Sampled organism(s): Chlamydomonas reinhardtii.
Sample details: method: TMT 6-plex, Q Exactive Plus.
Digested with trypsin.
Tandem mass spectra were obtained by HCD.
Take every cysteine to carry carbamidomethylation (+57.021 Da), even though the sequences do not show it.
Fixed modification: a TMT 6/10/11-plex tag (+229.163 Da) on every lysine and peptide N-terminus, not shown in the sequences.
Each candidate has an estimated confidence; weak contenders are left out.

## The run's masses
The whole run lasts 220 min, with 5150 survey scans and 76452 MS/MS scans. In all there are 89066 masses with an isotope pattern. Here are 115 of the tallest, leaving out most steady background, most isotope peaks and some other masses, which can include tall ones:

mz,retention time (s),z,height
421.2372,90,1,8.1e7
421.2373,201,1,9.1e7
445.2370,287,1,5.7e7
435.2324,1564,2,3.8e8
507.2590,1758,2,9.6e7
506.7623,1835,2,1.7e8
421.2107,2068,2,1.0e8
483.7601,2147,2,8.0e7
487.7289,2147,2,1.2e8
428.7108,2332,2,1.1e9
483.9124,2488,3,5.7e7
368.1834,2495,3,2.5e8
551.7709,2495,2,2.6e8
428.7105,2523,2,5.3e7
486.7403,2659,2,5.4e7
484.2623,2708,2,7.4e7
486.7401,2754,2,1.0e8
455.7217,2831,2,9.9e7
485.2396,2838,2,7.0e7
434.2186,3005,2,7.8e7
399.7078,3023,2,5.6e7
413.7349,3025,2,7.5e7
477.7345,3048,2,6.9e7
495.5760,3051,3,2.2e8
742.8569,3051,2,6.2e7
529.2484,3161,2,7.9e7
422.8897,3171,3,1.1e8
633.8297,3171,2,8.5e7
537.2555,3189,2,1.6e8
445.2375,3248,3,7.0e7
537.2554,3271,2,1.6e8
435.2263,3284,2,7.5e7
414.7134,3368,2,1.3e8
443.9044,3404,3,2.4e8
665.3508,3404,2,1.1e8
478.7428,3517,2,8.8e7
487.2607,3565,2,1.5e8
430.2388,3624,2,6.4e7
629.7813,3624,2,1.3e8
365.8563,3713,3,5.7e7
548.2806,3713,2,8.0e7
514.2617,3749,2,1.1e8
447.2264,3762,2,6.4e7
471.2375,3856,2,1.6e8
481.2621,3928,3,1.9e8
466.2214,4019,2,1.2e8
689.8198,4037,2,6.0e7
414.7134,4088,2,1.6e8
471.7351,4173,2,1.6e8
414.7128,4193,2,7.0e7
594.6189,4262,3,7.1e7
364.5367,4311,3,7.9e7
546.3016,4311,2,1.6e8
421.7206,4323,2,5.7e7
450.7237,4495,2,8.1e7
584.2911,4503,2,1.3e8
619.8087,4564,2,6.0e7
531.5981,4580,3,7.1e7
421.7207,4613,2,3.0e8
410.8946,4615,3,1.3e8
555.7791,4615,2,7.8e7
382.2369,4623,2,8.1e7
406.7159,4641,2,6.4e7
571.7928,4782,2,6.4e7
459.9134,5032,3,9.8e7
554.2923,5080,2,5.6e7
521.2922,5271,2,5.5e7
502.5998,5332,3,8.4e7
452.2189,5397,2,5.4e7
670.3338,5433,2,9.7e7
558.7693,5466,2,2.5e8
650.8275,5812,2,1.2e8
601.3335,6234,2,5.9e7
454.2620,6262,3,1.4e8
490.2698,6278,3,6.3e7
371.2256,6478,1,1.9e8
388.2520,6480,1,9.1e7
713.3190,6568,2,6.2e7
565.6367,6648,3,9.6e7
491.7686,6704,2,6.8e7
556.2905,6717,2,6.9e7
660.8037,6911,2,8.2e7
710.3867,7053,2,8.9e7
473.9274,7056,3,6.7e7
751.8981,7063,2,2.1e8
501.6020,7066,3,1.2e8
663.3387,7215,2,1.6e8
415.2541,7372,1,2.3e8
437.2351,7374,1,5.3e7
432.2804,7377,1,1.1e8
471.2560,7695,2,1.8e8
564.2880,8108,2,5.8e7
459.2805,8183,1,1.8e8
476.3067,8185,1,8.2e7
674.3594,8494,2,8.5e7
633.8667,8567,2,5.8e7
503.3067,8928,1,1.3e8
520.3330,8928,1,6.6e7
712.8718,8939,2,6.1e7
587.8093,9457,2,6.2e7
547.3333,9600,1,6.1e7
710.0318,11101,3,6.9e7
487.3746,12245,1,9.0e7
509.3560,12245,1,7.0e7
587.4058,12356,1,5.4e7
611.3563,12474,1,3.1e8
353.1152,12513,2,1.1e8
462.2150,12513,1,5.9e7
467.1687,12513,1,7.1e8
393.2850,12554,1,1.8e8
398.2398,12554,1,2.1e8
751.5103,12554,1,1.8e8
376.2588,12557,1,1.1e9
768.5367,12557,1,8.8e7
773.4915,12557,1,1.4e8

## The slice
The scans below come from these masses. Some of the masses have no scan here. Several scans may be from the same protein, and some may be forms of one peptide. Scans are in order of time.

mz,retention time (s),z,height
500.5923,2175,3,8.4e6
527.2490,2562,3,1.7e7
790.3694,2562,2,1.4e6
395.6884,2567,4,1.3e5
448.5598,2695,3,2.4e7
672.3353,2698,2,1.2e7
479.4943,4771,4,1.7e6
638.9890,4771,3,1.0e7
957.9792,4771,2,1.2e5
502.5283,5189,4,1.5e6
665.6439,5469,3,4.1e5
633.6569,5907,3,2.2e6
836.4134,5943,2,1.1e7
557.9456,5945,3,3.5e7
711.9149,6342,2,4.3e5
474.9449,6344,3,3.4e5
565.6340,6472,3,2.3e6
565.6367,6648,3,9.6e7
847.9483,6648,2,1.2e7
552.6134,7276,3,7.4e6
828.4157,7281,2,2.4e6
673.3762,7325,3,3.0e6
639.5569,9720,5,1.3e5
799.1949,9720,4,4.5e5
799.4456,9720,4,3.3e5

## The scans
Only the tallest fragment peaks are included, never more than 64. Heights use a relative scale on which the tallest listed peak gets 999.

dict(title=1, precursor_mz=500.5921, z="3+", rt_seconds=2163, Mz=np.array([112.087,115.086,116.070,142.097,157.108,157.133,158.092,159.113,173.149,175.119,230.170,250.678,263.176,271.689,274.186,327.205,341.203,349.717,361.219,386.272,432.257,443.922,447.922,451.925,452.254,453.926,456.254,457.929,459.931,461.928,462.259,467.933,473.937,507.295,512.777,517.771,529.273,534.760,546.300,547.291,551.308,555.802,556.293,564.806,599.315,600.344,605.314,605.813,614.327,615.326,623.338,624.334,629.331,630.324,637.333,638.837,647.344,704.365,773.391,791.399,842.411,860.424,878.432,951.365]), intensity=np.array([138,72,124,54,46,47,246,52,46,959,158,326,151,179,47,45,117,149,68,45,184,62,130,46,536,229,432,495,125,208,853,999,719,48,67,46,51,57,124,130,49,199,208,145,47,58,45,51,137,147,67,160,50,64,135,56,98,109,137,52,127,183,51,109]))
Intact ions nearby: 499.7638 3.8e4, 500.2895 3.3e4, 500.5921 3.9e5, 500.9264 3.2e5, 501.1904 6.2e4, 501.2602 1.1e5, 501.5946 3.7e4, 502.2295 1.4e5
Match: RRS(ph)SGTNASVR (0.75); alternatively RRSS(ph)GTNASVR (0.25)
Positional isomers that this scan does not fully resolve.
From: Uncharacterized protein (CHLRE_10g450450v5, A0A2K3DB52)
Interpreted peaks for the leading candidate: 175.119: y1 | 274.186: y2 | 361.219: y3 | 432.257: y4 | 546.300: y5 | 647.344: y6 | 704.365: y7 | 791.399: y8 | 386.272: b1 | 271.689: b2++ | 534.760: b7++ | 157.108: y1-H2O | 158.092: y1-NH3 | 529.273: y5-NH3 | 629.331: y6-H2O | 630.324: y6-NH3 | 773.391: y8-H2O | 860.424: y9-H3PO4 | 263.176: b2-NH3++ | 349.717: b4-H3PO4++ | 564.806: b9-H3PO4++ | 467.933: precursor-H3PO4+++ | 112.087: imm(R-NH3) | 230.170: tag ion

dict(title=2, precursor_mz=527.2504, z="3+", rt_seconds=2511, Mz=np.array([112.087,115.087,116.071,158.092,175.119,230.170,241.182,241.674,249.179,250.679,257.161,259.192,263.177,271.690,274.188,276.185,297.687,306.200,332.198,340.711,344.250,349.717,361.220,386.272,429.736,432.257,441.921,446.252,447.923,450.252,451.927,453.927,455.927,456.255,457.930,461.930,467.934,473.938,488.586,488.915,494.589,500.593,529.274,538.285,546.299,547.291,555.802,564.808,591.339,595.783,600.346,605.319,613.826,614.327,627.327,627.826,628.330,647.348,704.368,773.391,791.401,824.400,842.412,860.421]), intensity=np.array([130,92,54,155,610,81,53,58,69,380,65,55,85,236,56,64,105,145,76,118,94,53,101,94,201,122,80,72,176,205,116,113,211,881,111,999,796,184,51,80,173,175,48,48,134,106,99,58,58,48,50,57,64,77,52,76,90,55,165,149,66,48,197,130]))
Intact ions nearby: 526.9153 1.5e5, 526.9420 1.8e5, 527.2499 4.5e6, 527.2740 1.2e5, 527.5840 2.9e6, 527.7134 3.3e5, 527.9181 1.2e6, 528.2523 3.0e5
Match: RRS(ph)S(ph)GTNASVR (0.85); alternatively RRS(ph)SGT(ph)NASVR (0.15)
Positional isomers that this scan does not fully resolve.
From: Uncharacterized protein (CHLRE_10g450450v5, A0A2K3DB52)
Interpreted peaks for the leading candidate: 175.119: y1 | 274.188: y2 | 361.220: y3 | 432.257: y4 | 546.299: y5 | 647.348: y6 | 704.368: y7 | 386.272: b1 | 271.690: b2++ | 158.092: y1-NH3 | 257.161: y2-NH3 | 529.274: y5-NH3 | 773.391: y8-H3PO4 | 263.177: b2-NH3++ | 306.200: b3-H3PO4++ | 494.589: precursor-H3PO4+++ | 112.087: imm(R-NH3) | 230.170: tag ion

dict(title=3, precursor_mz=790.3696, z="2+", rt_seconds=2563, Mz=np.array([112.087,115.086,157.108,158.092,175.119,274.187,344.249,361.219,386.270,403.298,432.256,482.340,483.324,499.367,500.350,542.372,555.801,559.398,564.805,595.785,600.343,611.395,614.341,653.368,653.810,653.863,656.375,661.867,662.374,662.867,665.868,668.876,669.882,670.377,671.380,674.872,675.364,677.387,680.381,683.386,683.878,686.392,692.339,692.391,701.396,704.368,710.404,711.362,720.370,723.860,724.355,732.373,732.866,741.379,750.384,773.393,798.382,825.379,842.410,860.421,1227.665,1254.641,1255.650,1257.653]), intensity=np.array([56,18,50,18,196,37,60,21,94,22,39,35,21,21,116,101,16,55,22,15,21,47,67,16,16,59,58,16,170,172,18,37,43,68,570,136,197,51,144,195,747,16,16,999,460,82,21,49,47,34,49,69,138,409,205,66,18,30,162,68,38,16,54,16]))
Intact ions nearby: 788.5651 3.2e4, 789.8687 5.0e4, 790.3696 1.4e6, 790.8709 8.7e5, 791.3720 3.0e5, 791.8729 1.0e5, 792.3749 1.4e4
Same neutral mass as scan 2, at another charge. The peaks in common include scan 2's b1, y1, y2, y3, y4 and y7.
Match: RRS(ph)S(ph)GTNASVR (0.95)
From: Uncharacterized protein (CHLRE_10g450450v5, A0A2K3DB52)
Interpreted peaks: 175.119: y1 | 274.187: y2 | 361.219: y3 | 432.256: y4 | 704.368: y7 | 386.270: b1 | 542.372: b2 | 157.108: y1-H2O | 158.092: y1-NH3 | 773.393: y8-H3PO4 | 611.395: b3-H3PO4 | 692.339: b3-NH3 | 741.379: precursor-H3PO4++ | 112.087: imm(R-NH3)

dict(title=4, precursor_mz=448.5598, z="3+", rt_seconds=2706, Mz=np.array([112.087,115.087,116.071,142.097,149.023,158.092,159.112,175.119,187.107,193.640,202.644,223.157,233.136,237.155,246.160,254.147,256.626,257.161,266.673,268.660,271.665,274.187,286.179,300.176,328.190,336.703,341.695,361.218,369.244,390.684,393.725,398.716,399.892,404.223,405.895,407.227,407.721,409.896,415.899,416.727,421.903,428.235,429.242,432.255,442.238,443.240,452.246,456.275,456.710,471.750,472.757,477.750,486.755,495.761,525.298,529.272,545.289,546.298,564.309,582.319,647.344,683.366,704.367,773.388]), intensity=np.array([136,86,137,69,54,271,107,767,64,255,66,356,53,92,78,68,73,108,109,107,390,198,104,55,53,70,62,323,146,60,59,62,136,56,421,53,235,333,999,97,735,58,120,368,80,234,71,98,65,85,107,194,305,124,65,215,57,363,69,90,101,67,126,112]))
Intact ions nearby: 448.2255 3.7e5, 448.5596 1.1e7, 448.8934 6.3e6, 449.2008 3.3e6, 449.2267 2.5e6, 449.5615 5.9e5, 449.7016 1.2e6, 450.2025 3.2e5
Compared with scan 3, this peptide measures about 236.07 Da lighter. Shared peaks include that scan's y1, y2, y3, y4 and y7.
Match: RSS(ph)GTNASVR (0.95)
From: Uncharacterized protein (CHLRE_10g450450v5, A0A2K3DB52)
Interpreted peaks: 175.119: y1 | 274.187: y2 | 361.218: y3 | 432.255: y4 | 546.298: y5 | 647.344: y6 | 704.367: y7 | 193.640: b1++ | 237.155: b2++ | 456.710: b6++ | 158.092: y1-NH3 | 257.161: y2-NH3 | 529.272: y5-NH3 | 773.388: y8-H3PO4 | 456.275: b2-NH3 | 271.665: b3-H3PO4++ | 300.176: b4-H3PO4++ | 390.684: b5-H2O++ | 407.721: b6-H3PO4++ | 443.240: b7-H3PO4++ | 486.755: b8-H3PO4++ | 415.899: precursor-H3PO4+++ | 159.112: SV-CO internal | 187.107: SV internal | 112.087: imm(R-NH3)

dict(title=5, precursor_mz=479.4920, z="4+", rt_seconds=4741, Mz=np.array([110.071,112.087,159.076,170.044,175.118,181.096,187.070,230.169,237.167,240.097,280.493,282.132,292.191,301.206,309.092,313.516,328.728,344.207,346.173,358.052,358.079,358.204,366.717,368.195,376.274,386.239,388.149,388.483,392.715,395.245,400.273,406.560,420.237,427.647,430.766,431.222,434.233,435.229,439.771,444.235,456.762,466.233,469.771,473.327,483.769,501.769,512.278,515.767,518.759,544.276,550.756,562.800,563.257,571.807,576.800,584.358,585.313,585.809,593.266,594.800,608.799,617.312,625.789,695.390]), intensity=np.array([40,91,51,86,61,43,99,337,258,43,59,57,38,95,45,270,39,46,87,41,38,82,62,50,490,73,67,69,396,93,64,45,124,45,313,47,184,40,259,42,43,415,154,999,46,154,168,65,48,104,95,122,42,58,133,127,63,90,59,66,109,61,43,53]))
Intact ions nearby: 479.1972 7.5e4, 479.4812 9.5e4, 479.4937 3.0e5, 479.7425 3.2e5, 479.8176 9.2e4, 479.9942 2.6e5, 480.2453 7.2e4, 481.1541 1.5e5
Match: SRQNS(ph)M(ox)VGEQPK (0.85); alternatively S(ph)RQNSM(ox)VGEQPK (0.15)
Positional isomers that this scan does not fully resolve.
From: Uncharacterized protein (CHLRE_10g450450v5, A0A2K3DB52)
Interpreted peaks for the leading candidate: 376.274: y1 | 473.327: y2 | 237.167: y2++ | 358.204: b4++ | 593.266: b8++ | 584.358: y3-NH3 | 392.715: b5-H3PO4++ | 466.233: b6-H3PO4++ | 515.767: b7-H3PO4++ | 544.276: b8-H3PO4++ | 608.799: b9-H3PO4++ | 112.087: imm(R-NH3) | 230.169: tag ion

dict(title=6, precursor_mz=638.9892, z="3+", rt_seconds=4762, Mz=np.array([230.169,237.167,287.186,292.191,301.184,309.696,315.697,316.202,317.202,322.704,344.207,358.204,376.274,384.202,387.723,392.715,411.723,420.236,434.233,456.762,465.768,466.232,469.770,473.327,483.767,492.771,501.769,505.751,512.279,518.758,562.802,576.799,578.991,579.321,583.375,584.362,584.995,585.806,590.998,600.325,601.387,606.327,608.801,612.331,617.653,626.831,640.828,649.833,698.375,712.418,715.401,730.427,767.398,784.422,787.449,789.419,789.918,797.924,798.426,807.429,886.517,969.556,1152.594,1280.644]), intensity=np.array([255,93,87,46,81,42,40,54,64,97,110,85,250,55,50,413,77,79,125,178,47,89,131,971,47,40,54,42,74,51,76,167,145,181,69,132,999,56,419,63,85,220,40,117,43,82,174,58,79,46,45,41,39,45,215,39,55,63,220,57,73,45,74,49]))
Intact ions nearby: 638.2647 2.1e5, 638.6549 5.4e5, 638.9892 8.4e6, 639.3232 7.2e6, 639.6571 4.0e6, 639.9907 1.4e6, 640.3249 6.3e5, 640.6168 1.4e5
Same neutral mass as scan 5, at another charge and at about the same time. Shared peaks include that scan's b4++, y1, y2 and y2++.
Match: SRQNS(ph)M(ox)VGEQPK (0.99)
From: Uncharacterized protein (CHLRE_10g450450v5, A0A2K3DB52)
Interpreted peaks: 376.274: y1 | 473.327: y2 | 237.167: y2++ | 601.387: y3 | 730.427: y4 | 787.449: y5 | 886.517: y6 | 317.202: b1 | 301.184: b3++ | 715.401: b4 | 358.204: b4++ | 583.375: y3-H2O | 584.362: y3-NH3 | 712.418: y4-H2O | 969.556: y7-CH4SO | 698.375: b4-NH3 | 784.422: b5-H3PO4 | 392.715: b5-H3PO4++ | 466.232: b6-H3PO4++ | 608.801: b9-H3PO4++ | 606.327: precursor-H3PO4+++ | 617.653: precursor-CH4SO+++ | 230.169: tag ion

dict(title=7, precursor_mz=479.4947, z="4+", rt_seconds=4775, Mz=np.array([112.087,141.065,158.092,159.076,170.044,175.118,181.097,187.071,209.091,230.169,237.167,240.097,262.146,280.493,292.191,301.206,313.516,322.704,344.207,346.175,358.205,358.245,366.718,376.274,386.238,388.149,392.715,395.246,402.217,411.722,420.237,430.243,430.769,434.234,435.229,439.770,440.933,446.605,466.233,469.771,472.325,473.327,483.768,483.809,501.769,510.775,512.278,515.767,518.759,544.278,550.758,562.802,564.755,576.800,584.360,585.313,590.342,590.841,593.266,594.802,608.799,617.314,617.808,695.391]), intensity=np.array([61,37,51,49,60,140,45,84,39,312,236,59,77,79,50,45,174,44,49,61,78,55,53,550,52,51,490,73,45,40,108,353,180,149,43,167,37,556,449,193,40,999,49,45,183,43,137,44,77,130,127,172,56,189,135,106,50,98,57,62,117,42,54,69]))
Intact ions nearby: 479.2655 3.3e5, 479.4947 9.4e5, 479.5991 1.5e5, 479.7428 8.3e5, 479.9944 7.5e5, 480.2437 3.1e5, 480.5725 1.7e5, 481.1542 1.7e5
Same neutral mass as scan 6, in a different charge state and at about the same time. Recurring here: that scan's b4++, y1, y2 and y2++.
Match: SRQNS(ph)M(ox)VGEQPK (0.95)
From: Uncharacterized protein (CHLRE_10g450450v5, A0A2K3DB52)
Interpreted peaks: 376.274: y1 | 473.327: y2 | 237.167: y2++ | 358.205: b4++ | 564.755: b7++ | 593.266: b8++ | 584.360: y3-NH3 | 392.715: b5-H3PO4++ | 466.233: b6-H3PO4++ | 515.767: b7-H3PO4++ | 544.278: b8-H3PO4++ | 608.799: b9-H3PO4++ | 112.087: imm(R-NH3) | 230.169: tag ion

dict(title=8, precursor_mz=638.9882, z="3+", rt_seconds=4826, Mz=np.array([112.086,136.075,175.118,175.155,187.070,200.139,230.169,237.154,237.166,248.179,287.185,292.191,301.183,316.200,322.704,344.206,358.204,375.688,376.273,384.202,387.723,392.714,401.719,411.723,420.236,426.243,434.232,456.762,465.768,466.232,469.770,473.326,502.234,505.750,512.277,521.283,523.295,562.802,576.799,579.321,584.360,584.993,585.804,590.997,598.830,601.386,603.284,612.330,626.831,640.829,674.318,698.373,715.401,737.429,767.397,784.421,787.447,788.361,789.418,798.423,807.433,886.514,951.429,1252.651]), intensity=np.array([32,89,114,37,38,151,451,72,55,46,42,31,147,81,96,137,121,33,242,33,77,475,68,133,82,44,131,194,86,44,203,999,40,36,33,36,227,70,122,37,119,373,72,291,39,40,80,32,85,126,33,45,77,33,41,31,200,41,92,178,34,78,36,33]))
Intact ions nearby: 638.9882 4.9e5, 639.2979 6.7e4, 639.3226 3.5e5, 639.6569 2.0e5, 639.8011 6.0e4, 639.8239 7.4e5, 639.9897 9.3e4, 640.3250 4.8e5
Same precursor as scan 6. Shared peaks include scan 6's b4, b4++, y1, y2, y2++, y3, y5 and y6.
Match: SRQNS(ph)M(ox)VGEQPK (0.99)
From: Uncharacterized protein (CHLRE_10g450450v5, A0A2K3DB52)
Interpreted peaks: 376.273: y1 | 473.326: y2 | 237.166: y2++ | 601.386: y3 | 787.447: y5 | 886.514: y6 | 237.154: b2++ | 301.183: b3++ | 715.401: b4 | 358.204: b4++ | 584.360: y3-NH3 | 698.373: b4-NH3 | 784.421: b5-H3PO4 | 392.714: b5-H3PO4++ | 466.232: b6-H3PO4++ | 112.086: imm(R-NH3) | 230.169: tag ion

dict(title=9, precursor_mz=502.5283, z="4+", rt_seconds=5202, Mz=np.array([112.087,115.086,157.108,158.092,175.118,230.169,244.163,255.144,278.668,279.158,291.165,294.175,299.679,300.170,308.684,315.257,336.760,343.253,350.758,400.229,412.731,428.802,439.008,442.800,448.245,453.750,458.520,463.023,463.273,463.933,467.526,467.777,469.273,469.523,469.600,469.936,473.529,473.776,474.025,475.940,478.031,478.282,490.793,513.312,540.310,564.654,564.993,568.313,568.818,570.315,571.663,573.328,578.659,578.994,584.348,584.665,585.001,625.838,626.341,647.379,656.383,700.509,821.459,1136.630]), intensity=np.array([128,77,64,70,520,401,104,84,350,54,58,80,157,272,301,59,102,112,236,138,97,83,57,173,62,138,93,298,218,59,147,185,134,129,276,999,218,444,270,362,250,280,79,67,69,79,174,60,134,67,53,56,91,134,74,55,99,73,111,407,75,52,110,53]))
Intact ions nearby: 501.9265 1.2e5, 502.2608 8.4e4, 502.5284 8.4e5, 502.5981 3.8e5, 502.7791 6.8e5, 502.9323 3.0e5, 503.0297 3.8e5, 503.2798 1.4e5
Match: LKPSPS(ph)QDERRR (0.65); alternatively LKPS(ph)PSQDERRR (0.10)
Positional isomers that this scan does not fully resolve.
From: Uncharacterized protein (CHLRE_10g450450v5, A0A2K3DB52), if the peptide is right
Interpreted peaks for the leading candidate: 175.118: y1 | 244.163: y3++ | 308.684: y4++ | 343.253: b1 | 700.509: b2 | 350.758: b2++ | 442.800: b4++ | 157.108: y1-H2O | 158.092: y1-NH3 | 299.679: y4-H2O++ | 300.170: y4-NH3++ | 647.379: b8-H3PO4++ | 315.257: a1 | 478.031: precursor-H3PO4++++ | 112.087: imm(R-NH3) | 230.169: tag ion | 478.282: precursor-H3PO4++++ 13C

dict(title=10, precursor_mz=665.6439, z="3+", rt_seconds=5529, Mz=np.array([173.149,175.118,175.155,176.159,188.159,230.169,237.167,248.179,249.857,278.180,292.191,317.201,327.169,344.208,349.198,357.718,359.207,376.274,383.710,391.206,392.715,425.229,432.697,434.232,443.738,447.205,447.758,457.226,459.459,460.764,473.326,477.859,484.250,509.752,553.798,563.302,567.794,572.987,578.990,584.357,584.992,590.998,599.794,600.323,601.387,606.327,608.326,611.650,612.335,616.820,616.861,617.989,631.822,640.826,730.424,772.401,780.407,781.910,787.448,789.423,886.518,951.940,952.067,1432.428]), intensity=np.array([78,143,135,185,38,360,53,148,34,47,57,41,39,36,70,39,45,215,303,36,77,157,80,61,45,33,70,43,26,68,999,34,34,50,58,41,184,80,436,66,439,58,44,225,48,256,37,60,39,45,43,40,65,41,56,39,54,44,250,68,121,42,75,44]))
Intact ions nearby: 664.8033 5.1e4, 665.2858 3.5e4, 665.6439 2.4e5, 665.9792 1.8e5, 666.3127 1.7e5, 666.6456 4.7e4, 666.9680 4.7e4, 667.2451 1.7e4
Relative to scan 7, this peptide measures about 79.96 Da heavier. Recurring here: scan 7's y1, y2 and y2++.
Match: S(ph)RQNS(ph)M(ox)VGEQPK (0.99)
From: Uncharacterized protein (CHLRE_10g450450v5, A0A2K3DB52)
Interpreted peaks: 376.274: y1 | 473.326: y2 | 237.167: y2++ | 601.387: y3 | 730.424: y4 | 787.448: y5 | 886.518: y6 | 584.357: y3-NH3 | 349.198: b4-H3PO4++ | 432.697: b5-H3PO4++ | 230.169: tag ion

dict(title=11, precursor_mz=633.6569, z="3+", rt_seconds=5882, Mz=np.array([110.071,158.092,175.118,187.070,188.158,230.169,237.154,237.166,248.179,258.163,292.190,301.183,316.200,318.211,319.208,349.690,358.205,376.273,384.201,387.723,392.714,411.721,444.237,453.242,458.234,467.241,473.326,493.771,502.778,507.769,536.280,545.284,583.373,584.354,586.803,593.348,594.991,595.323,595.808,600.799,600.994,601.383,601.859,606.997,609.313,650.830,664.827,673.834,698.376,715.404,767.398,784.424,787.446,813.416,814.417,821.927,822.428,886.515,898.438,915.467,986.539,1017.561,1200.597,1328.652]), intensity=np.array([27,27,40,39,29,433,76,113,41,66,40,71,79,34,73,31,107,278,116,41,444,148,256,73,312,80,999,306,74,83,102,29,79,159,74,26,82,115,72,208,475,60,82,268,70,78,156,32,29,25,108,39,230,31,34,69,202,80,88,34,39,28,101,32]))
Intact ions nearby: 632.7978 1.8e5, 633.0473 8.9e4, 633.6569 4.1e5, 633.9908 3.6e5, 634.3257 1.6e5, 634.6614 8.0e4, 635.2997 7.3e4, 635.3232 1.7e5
Relative to scan 5, the neutral mass is about 15.99 Da lighter. The peaks in common include that scan's b4++, y1, y2 and y2++.
Match: SRQNS(ph)MVGEQPK (0.99)
From: Uncharacterized protein (CHLRE_10g450450v5, A0A2K3DB52)
Interpreted peaks: 376.273: y1 | 473.326: y2 | 237.166: y2++ | 601.383: y3 | 787.446: y5 | 886.515: y6 | 1017.561: y7 | 237.154: b2++ | 301.183: b3++ | 715.404: b4 | 358.205: b4++ | 583.373: y3-H2O | 584.354: y3-NH3 | 698.376: b4-NH3 | 349.690: b4-NH3++ | 784.424: b5-H3PO4 | 392.714: b5-H3PO4++ | 915.467: b6-H3PO4 | 458.234: b6-H3PO4++ | 507.769: b7-H3PO4++ | 536.280: b8-H3PO4++ | 1200.597: b9-H3PO4 | 600.799: b9-H3PO4++ | 1328.652: b10-H3PO4 | 664.827: b10-H3PO4++ | 600.994: precursor-H3PO4+++ | 187.070: GE internal | 230.169: tag ion

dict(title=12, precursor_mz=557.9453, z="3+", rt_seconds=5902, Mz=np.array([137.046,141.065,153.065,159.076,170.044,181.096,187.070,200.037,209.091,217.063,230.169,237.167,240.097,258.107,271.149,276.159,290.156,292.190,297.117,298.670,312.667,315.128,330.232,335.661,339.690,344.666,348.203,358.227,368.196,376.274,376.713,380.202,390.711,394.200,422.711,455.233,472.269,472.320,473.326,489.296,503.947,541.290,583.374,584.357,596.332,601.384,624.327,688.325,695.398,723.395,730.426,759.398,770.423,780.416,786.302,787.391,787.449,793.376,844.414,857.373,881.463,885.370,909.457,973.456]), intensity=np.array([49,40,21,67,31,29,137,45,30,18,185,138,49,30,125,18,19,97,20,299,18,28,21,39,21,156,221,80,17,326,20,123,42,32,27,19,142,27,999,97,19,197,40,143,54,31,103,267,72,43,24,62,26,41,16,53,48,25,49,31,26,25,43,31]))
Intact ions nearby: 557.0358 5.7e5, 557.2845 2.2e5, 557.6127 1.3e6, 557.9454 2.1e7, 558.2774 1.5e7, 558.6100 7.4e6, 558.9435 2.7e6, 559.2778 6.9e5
Relative to scan 5, the neutral mass is about 243.12 Da lighter. The peaks in common include that scan's y1, y2 and y2++.
Match: QNS(ph)M(ox)VGEQPK (0.99)
From: Uncharacterized protein (CHLRE_10g450450v5, A0A2K3DB52)
Interpreted peaks: 376.274: y1 | 473.326: y2 | 237.167: y2++ | 601.384: y3 | 730.426: y4 | 787.449: y5 | 358.227: b1 | 472.269: b2 | 786.302: b4 | 885.370: b5 | 583.374: y3-H2O | 584.357: y3-NH3 | 770.423: y5-NH3 | 541.290: b3-H3PO4 | 688.325: b4-H3PO4 | 787.391: b5-H3PO4 | 844.414: b6-H3PO4 | 973.456: b7-H3PO4 | 330.232: a1 | 857.373: a5 | 159.076: GE-CO internal | 187.070: GE internal | 240.097: EQ-H2O internal | 258.107: EQ internal | 297.117: GEQ-H2O internal | 315.128: GEQ internal | 230.169: tag ion

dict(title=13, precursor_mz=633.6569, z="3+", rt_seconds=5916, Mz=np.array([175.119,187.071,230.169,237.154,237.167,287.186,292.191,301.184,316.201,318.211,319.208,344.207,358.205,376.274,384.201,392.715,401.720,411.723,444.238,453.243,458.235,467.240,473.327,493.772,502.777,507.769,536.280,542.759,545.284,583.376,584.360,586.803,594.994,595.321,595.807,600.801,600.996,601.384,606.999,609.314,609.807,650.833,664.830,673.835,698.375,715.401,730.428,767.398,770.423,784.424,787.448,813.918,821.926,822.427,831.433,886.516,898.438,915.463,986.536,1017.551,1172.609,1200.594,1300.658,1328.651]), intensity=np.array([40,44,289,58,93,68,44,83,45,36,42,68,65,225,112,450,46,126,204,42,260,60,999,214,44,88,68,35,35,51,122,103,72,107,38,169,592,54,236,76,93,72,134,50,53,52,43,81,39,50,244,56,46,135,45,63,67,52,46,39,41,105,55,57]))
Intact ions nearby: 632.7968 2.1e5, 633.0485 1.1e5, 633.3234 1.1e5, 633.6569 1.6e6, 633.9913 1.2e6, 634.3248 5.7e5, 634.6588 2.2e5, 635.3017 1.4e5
Same precursor as scan 11. Shared peaks include that scan's b4++, y1, y2, y2++, y3, y5, y6 and y7.
Match: SRQNS(ph)MVGEQPK (0.99)
From: Uncharacterized protein (CHLRE_10g450450v5, A0A2K3DB52)
Interpreted peaks: 376.274: y1 | 473.327: y2 | 237.167: y2++ | 601.384: y3 | 730.428: y4 | 787.448: y5 | 886.516: y6 | 1017.551: y7 | 237.154: b2++ | 301.184: b3++ | 715.401: b4 | 358.205: b4++ | 583.376: y3-H2O | 584.360: y3-NH3 | 770.423: y5-NH3 | 698.375: b4-NH3 | 784.424: b5-H3PO4 | 392.715: b5-H3PO4++ | 915.463: b6-H3PO4 | 458.235: b6-H3PO4++ | 507.769: b7-H3PO4++ | 536.280: b8-H3PO4++ | 1200.594: b9-H3PO4 | 600.801: b9-H3PO4++ | 1328.651: b10-H3PO4 | 664.830: b10-H3PO4++ | 600.996: precursor-H3PO4+++ | 187.071: GE internal | 230.169: tag ion

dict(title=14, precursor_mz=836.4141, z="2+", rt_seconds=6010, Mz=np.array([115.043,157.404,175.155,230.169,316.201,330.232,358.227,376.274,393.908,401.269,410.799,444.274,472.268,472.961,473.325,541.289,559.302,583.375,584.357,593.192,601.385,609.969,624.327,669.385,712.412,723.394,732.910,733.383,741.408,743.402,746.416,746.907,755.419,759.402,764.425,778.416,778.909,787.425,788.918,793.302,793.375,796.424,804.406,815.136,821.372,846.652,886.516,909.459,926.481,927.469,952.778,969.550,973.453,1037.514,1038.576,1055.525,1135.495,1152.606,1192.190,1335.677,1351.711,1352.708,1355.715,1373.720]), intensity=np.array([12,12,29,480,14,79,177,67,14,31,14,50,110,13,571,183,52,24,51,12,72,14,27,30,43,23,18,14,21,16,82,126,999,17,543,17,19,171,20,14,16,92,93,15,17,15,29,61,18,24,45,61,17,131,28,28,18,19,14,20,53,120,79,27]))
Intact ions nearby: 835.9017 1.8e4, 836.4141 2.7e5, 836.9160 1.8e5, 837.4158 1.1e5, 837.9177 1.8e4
The same neutral mass as scan 12, at another charge, but 2 min later. Recurring here: that scan's b1, b2, y1, y2 and y3.
Match: QNS(ph)M(ox)VGEQPK (0.99)
From: Uncharacterized protein (CHLRE_10g450450v5, A0A2K3DB52)
Interpreted peaks: 376.274: y1 | 473.325: y2 | 601.385: y3 | 886.516: y6 | 358.227: b1 | 472.268: b2 | 583.375: y3-H2O | 584.357: y3-NH3 | 712.412: y4-H2O | 969.550: y7-CH4SO | 541.289: b3-H3PO4 | 821.372: b5-CH4SO | 973.453: b7-H3PO4 | 1135.495: b8-CH4SO | 330.232: a1 | 444.274: a2 | 787.425: precursor-H3PO4++ | 804.406: precursor-CH4SO++ | 230.169: tag ion

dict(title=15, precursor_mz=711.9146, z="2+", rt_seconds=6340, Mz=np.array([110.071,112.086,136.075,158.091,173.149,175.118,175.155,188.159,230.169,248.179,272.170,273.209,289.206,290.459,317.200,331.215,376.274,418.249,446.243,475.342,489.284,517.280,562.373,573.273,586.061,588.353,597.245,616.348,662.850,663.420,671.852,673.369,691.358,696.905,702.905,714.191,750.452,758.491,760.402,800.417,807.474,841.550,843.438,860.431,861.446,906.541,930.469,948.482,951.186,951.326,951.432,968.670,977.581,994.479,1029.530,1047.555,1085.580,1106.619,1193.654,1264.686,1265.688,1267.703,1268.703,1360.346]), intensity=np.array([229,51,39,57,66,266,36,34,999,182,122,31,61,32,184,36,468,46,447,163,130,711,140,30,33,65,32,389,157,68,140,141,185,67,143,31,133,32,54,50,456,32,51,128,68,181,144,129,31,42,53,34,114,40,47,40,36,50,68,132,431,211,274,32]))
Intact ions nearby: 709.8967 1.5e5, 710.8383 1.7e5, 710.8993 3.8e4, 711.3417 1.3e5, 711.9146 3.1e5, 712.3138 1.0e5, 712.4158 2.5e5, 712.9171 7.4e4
Match: SEAVGSTSVK (0.99)
From: Uncharacterized protein (CHLRE_10g450450v5, A0A2K3DB52)
Interpreted peaks: 376.274: y1 | 475.342: y2 | 562.373: y3 | 663.420: y4 | 750.452: y5 | 807.474: y6 | 906.541: y7 | 977.581: y8 | 1106.619: y9 | 317.200: b1 | 446.243: b2 | 517.280: b3 | 616.348: b4 | 673.369: b5 | 760.402: b6 | 861.446: b7 | 948.482: b8 | 1047.555: b9 | 843.438: b7-H2O | 930.469: b8-H2O | 1029.530: b9-H2O | 289.206: a1 | 418.249: a2 | 489.284: a3 | 588.353: a4 | 702.905: precursor-H2O++ | 230.169: tag ion

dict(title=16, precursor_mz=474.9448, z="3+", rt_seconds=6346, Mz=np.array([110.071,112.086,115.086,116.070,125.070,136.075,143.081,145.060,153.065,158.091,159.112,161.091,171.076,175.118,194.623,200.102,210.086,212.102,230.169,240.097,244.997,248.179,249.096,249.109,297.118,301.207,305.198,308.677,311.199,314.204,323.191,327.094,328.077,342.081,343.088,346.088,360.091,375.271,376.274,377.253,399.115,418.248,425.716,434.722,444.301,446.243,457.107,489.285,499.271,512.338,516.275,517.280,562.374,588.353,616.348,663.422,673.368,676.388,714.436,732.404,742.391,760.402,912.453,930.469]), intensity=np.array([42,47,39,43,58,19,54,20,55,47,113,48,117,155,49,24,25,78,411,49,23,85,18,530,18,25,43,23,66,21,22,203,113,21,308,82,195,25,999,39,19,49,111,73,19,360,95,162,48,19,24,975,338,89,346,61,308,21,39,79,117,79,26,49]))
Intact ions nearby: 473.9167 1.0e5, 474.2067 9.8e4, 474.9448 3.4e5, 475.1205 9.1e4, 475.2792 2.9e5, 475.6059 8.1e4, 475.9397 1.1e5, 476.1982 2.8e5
The same neutral mass as scan 15, at another charge and at about the same time. Shared peaks include scan 15's b2, b3, b4, b5, b6, y1, y3 and y4.
Match: SEAVGSTSVK (0.99)
From: Uncharacterized protein (CHLRE_10g450450v5, A0A2K3DB52)
Interpreted peaks: 376.274: y1 | 562.374: y3 | 663.422: y4 | 446.243: b2 | 517.280: b3 | 616.348: b4 | 673.368: b5 | 760.402: b6 | 499.271: b3-H2O | 742.391: b6-H2O | 930.469: b8-H2O | 418.248: a2 | 489.285: a3 | 588.353: a4 | 732.404: a6 | 145.060: GS internal | 230.169: tag ion

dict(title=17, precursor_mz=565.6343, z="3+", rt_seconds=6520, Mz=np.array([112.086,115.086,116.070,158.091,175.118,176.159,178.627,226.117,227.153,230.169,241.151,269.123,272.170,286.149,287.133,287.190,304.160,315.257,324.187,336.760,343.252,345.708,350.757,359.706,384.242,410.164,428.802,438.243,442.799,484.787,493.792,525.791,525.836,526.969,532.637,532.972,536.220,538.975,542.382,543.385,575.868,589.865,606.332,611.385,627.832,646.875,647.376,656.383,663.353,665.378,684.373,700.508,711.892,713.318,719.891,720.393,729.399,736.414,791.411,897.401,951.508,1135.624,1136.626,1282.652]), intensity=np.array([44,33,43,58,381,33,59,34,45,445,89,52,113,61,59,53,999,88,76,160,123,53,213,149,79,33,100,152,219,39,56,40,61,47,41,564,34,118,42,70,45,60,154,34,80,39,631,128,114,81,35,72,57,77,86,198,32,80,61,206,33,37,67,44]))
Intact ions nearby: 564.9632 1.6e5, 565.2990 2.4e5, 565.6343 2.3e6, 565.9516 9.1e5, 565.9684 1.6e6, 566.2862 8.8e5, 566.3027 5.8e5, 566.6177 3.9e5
Match: LKPSPS(ph)QDER (0.95)
From: Uncharacterized protein (CHLRE_10g450450v5, A0A2K3DB52)
Interpreted peaks: 175.118: y1 | 304.160: y2 | 343.252: b1 | 700.508: b2 | 350.757: b2++ | 442.799: b4++ | 158.091: y1-NH3 | 286.149: y2-H2O | 287.133: y2-NH3 | 713.318: y6-H3PO4 | 897.401: y8-H3PO4 | 627.832: y9-H3PO4++ | 525.836: b6-H3PO4++ | 589.865: b7-H3PO4++ | 647.376: b8-H3PO4++ | 711.892: b9-H3PO4++ | 315.257: a1 | 532.972: precursor-H3PO4+++ | 112.086: imm(R-NH3) | 230.169: tag ion

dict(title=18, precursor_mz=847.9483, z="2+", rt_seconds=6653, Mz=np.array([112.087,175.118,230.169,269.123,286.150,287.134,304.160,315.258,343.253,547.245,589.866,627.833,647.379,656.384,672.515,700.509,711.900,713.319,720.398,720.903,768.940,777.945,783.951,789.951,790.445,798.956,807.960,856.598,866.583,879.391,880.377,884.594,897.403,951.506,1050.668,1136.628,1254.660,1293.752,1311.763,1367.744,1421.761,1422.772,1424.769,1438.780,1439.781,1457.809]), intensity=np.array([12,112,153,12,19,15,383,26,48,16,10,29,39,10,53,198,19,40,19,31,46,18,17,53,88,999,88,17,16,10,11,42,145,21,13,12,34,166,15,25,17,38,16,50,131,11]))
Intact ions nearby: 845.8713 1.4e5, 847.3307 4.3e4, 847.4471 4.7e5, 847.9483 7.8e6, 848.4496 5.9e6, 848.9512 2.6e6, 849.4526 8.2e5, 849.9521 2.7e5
The same neutral mass as scan 17, at another charge, but 2 min later. The peaks in common include that scan's b1, b2, y1 and y2.
Match: LKPSPS(ph)QDER (0.98)
From: Uncharacterized protein (CHLRE_10g450450v5, A0A2K3DB52)
Interpreted peaks: 175.118: y1 | 304.160: y2 | 547.245: y4 | 343.253: b1 | 700.509: b2 | 884.594: b4 | 286.150: y2-H2O | 287.134: y2-NH3 | 713.319: y6-H3PO4 | 897.403: y8-H3PO4 | 1254.660: y9-H3PO4 | 627.833: y9-H3PO4++ | 866.583: b4-H2O | 1050.668: b6-H3PO4 | 589.866: b7-H3PO4++ | 1293.752: b8-H3PO4 | 647.379: b8-H3PO4++ | 711.900: b9-H3PO4++ | 315.258: a1 | 672.515: a2 | 856.598: a4 | 798.956: precursor-H3PO4++ | 112.087: imm(R-NH3) | 230.169: tag ion

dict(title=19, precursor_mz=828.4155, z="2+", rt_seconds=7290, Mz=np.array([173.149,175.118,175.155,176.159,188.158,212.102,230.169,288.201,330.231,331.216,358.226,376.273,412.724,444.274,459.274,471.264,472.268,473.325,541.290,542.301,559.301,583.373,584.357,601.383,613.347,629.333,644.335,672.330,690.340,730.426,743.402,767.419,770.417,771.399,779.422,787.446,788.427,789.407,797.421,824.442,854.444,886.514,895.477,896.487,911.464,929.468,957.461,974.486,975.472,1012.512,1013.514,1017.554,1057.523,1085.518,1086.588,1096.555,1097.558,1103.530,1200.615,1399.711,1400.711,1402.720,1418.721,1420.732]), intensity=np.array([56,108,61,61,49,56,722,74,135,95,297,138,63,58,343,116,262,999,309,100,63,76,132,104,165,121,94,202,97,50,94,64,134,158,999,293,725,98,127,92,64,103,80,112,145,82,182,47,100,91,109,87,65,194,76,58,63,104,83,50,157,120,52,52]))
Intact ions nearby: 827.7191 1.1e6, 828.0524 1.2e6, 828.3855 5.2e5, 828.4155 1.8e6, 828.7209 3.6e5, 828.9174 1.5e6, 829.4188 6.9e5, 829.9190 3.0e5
Compared with scan 14, the neutral mass is about 16.00 Da lighter. Recurring here: that scan's b1, b2, y1, y2, y3 and y6.
Match: QNS(ph)MVGEQPK (0.99)
From: Uncharacterized protein (CHLRE_10g450450v5, A0A2K3DB52)
Interpreted peaks: 376.273: y1 | 473.325: y2 | 601.383: y3 | 730.426: y4 | 787.446: y5 | 886.514: y6 | 1017.554: y7 | 358.226: b1 | 472.268: b2 | 583.373: y3-H2O | 584.357: y3-NH3 | 770.417: y5-NH3 | 1200.615: y9-H3PO4 | 541.290: b3-H3PO4 | 672.330: b4-H3PO4 | 771.399: b5-H3PO4 | 957.461: b7-H3PO4 | 1085.518: b8-H3PO4 | 330.231: a1 | 444.274: a2 | 779.422: precursor-H3PO4++ | 230.169: tag ion

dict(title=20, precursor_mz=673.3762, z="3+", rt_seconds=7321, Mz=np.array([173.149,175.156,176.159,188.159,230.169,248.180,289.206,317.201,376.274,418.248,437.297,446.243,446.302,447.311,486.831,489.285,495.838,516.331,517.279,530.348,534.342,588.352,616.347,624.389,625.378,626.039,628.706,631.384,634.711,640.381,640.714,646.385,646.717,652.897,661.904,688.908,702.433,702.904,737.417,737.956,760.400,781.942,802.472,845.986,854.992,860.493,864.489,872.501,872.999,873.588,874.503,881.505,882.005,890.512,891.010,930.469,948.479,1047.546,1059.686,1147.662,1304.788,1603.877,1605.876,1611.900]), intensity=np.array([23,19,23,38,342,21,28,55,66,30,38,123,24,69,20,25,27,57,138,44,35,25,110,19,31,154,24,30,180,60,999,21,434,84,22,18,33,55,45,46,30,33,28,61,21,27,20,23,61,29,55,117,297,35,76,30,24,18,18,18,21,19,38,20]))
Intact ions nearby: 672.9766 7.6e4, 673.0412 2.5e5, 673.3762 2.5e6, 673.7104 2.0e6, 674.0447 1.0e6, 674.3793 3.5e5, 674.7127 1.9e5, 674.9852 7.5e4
Relative to scan 15, this peptide measures about 595.29 Da heavier. Shared peaks include that scan's b1, b2, b3, b4, b6, b8, b9 and y1.
Match: SEAVGSTSVKS(ph)AK (0.99)
From: Uncharacterized protein (CHLRE_10g450450v5, A0A2K3DB52)
Interpreted peaks: 376.274: y1 | 447.311: y2 | 317.201: b1 | 446.243: b2 | 517.279: b3 | 616.347: b4 | 760.400: b6 | 948.479: b8 | 1047.546: b9 | 702.904: b10++ | 516.331: y3-H3PO4 | 873.588: y4-H3PO4 | 437.297: y4-H3PO4++ | 486.831: y5-H3PO4++ | 1059.686: y6-H3PO4 | 530.348: y6-H3PO4++ | 624.389: y8-H3PO4++ | 1304.788: y9-H3PO4 | 652.897: y9-H3PO4++ | 702.433: y10-H3PO4++ | 737.956: y11-H3PO4++ | 802.472: y12-H3PO4++ | 930.469: b8-H2O | 737.417: b11-H3PO4++ | 289.206: a1 | 418.248: a2 | 489.285: a3 | 588.352: a4 | 640.714: precursor-H3PO4+++ | 230.169: tag ion

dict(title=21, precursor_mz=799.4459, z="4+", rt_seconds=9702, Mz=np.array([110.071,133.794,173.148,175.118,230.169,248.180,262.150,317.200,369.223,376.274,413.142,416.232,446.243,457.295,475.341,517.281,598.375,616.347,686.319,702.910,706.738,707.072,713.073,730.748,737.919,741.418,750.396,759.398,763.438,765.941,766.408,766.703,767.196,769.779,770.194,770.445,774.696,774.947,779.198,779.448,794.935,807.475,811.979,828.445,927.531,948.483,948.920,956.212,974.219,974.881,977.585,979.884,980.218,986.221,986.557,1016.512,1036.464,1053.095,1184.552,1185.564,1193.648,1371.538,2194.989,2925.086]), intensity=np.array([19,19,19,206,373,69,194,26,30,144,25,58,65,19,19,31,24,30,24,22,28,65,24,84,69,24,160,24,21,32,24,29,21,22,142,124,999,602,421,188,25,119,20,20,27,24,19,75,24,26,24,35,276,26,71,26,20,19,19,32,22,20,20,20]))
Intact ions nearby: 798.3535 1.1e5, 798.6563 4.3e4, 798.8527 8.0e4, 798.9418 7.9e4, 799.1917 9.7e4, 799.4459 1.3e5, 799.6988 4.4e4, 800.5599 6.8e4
Match: SEAVGSTSVKS(ph)AKSEAVGSTSVK picked at isotope +2 (0.70); alternatively SEAVGSTSVKSAKS(ph)EAVGSTSVK picked at isotope +2 (0.15)
Positional isomers that this scan does not fully resolve.
From: Uncharacterized protein (CHLRE_10g450450v5, A0A2K3DB52)
Interpreted peaks for the leading candidate: 376.274: y1 | 475.341: y2 | 807.475: y6 | 977.585: y8 | 1193.648: y10 | 317.200: b1 | 446.243: b2 | 517.281: b3 | 616.347: b4 | 948.483: b8 | 702.910: b10++ | 230.169: tag ion

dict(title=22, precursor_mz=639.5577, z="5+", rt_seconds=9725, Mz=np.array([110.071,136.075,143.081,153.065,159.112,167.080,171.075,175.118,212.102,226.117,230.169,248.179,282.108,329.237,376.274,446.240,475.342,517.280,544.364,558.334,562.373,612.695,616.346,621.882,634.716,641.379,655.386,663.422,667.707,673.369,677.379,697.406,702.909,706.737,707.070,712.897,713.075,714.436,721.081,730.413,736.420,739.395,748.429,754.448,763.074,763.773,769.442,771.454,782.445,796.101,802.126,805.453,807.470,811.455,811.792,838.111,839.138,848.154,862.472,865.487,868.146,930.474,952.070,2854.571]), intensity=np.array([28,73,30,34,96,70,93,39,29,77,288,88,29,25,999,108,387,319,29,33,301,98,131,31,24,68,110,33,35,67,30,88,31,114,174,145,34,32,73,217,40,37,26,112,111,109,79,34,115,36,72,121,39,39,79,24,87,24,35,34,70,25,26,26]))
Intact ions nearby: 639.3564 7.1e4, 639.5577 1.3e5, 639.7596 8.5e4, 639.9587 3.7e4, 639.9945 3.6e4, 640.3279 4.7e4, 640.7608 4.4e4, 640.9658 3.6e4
Match: SEAVGSTSVKSAKS(ph)EAVGSTSVK picked at isotope +1 (0.45); alternatively SEAVGSTSVKS(ph)AKSEAVGSTSVK picked at isotope +1 (0.25); alternatively SEAVGS(ph)TSVKSAKSEAVGSTSVK picked at isotope +1 (0.10); alternatively SEAVGST(ph)SVKSAKSEAVGSTSVK picked at isotope +1 (0.05)
Positional isomers that this scan does not fully resolve.
From: Uncharacterized protein (CHLRE_10g450450v5, A0A2K3DB52)
Interpreted peaks for the leading candidate: 376.274: y1 | 475.342: y2 | 562.373: y3 | 663.422: y4 | 807.470: y6 | 811.792: y17+++ | 446.240: b2 | 517.280: b3 | 616.346: b4 | 673.369: b5 | 702.909: b10++ | 739.395: b15+++ | 763.074: b16+++ | 796.101: b17+++ | 544.364: y3-H2O | 930.474: b8-H2O | 230.169: tag ion

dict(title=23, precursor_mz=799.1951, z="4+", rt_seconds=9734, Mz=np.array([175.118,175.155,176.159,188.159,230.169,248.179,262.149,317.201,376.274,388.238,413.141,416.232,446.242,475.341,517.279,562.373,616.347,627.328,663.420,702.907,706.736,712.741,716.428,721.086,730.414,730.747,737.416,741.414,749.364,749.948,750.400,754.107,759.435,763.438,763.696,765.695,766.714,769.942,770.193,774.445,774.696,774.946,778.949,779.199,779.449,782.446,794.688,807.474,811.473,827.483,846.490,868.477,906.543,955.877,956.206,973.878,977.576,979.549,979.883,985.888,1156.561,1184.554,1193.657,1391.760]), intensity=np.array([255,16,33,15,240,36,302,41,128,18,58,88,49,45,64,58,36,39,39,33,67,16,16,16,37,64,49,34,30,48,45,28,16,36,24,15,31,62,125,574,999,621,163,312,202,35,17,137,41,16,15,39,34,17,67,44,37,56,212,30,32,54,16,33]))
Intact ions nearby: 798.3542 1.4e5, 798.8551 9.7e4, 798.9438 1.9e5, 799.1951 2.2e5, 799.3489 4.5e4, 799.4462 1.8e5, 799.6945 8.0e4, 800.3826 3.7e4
Match: SEAVGSTSVKS(ph)AKSEAVGSTSVK picked at isotope +1 (0.60); alternatively SEAVGS(ph)TSVKSAKSEAVGSTSVK picked at isotope +1 (0.15); alternatively SEAVGSTS(ph)VKSAKSEAVGSTSVK picked at isotope +1 (0.10); alternatively SEAVGST(ph)SVKSAKSEAVGSTSVK picked at isotope +1 (0.10)
Positional isomers that this scan does not fully resolve.
From: Uncharacterized protein (CHLRE_10g450450v5, A0A2K3DB52)
Interpreted peaks for the leading candidate: 376.274: y1 | 475.341: y2 | 562.373: y3 | 663.420: y4 | 807.474: y6 | 906.543: y7 | 977.576: y8 | 1193.657: y10 | 811.473: y12++ | 317.201: b1 | 446.242: b2 | 517.279: b3 | 616.347: b4 | 702.907: b10++ | 737.416: b11-H3PO4++ | 774.445: precursor-H3PO4++++ | 794.688: precursor-NH3++++ | 230.169: tag ion | 774.696: precursor-H3PO4++++ 13C | 774.946: precursor-H3PO4++++ 13C2

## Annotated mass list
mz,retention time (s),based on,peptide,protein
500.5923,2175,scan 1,RRS(ph)SGTNASVR (site uncertain),Uncharacterized protein (A0A2K3DB52)
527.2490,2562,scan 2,RRS(ph)S(ph)GTNASVR (site uncertain),Uncharacterized protein (A0A2K3DB52)
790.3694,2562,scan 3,RRS(ph)S(ph)GTNASVR,Uncharacterized protein (A0A2K3DB52)
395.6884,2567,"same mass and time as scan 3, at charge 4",RRS(ph)S(ph)GTNASVR,Uncharacterized protein (A0A2K3DB52)
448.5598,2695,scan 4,RSS(ph)GTNASVR,Uncharacterized protein (A0A2K3DB52)
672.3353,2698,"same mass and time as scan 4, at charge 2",RSS(ph)GTNASVR,Uncharacterized protein (A0A2K3DB52)
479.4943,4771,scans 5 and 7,SRQNS(ph)M(ox)VGEQPK,Uncharacterized protein (A0A2K3DB52)
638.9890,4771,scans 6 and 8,SRQNS(ph)M(ox)VGEQPK,Uncharacterized protein (A0A2K3DB52)
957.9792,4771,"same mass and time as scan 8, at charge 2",SRQNS(ph)M(ox)VGEQPK,Uncharacterized protein (A0A2K3DB52)
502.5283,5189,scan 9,LKPSPS(ph)QDERRR (uncertain),"Uncharacterized protein (A0A2K3DB52), if the peptide is right"
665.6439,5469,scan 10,S(ph)RQNS(ph)M(ox)VGEQPK,Uncharacterized protein (A0A2K3DB52)
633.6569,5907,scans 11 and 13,SRQNS(ph)MVGEQPK,Uncharacterized protein (A0A2K3DB52)
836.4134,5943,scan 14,QNS(ph)M(ox)VGEQPK,Uncharacterized protein (A0A2K3DB52)
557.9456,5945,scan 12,QNS(ph)M(ox)VGEQPK,Uncharacterized protein (A0A2K3DB52)
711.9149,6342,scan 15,SEAVGSTSVK,Uncharacterized protein (A0A2K3DB52)
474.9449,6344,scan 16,SEAVGSTSVK,Uncharacterized protein (A0A2K3DB52)
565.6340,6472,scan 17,LKPSPS(ph)QDER,Uncharacterized protein (A0A2K3DB52)
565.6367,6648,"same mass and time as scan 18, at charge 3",LKPSPS(ph)QDER,Uncharacterized protein (A0A2K3DB52)
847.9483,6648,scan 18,LKPSPS(ph)QDER,Uncharacterized protein (A0A2K3DB52)
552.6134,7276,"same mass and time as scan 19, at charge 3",QNS(ph)MVGEQPK,Uncharacterized protein (A0A2K3DB52)
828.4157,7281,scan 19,QNS(ph)MVGEQPK,Uncharacterized protein (A0A2K3DB52)
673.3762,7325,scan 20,SEAVGSTSVKS(ph)AK,Uncharacterized protein (A0A2K3DB52)
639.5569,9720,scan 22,SEAVGSTSVKSAKS(ph)EAVGSTSVK picked at isotope +1 (site uncertain),Uncharacterized protein (A0A2K3DB52)
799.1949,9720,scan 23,SEAVGSTSVKS(ph)AKSEAVGSTSVK picked at isotope +1 (site uncertain),Uncharacterized protein (A0A2K3DB52)
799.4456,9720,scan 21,SEAVGSTSVKS(ph)AKSEAVGSTSVK picked at isotope +2 (site uncertain),Uncharacterized protein (A0A2K3DB52)

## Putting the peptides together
- Scans 1, 2, 3, 4, 5, 6, 7, 8, 10, 11, 12, 13, 14, 15, 16, 17, 18, 19, 20, 21, 22 and 23: 8 peptides of Uncharacterized protein (CHLRE_10g450450v5, A0A2K3DB52). These scans cover residues 213-235 and 312-344 of its 524 residues. Scan 9 may belong here too.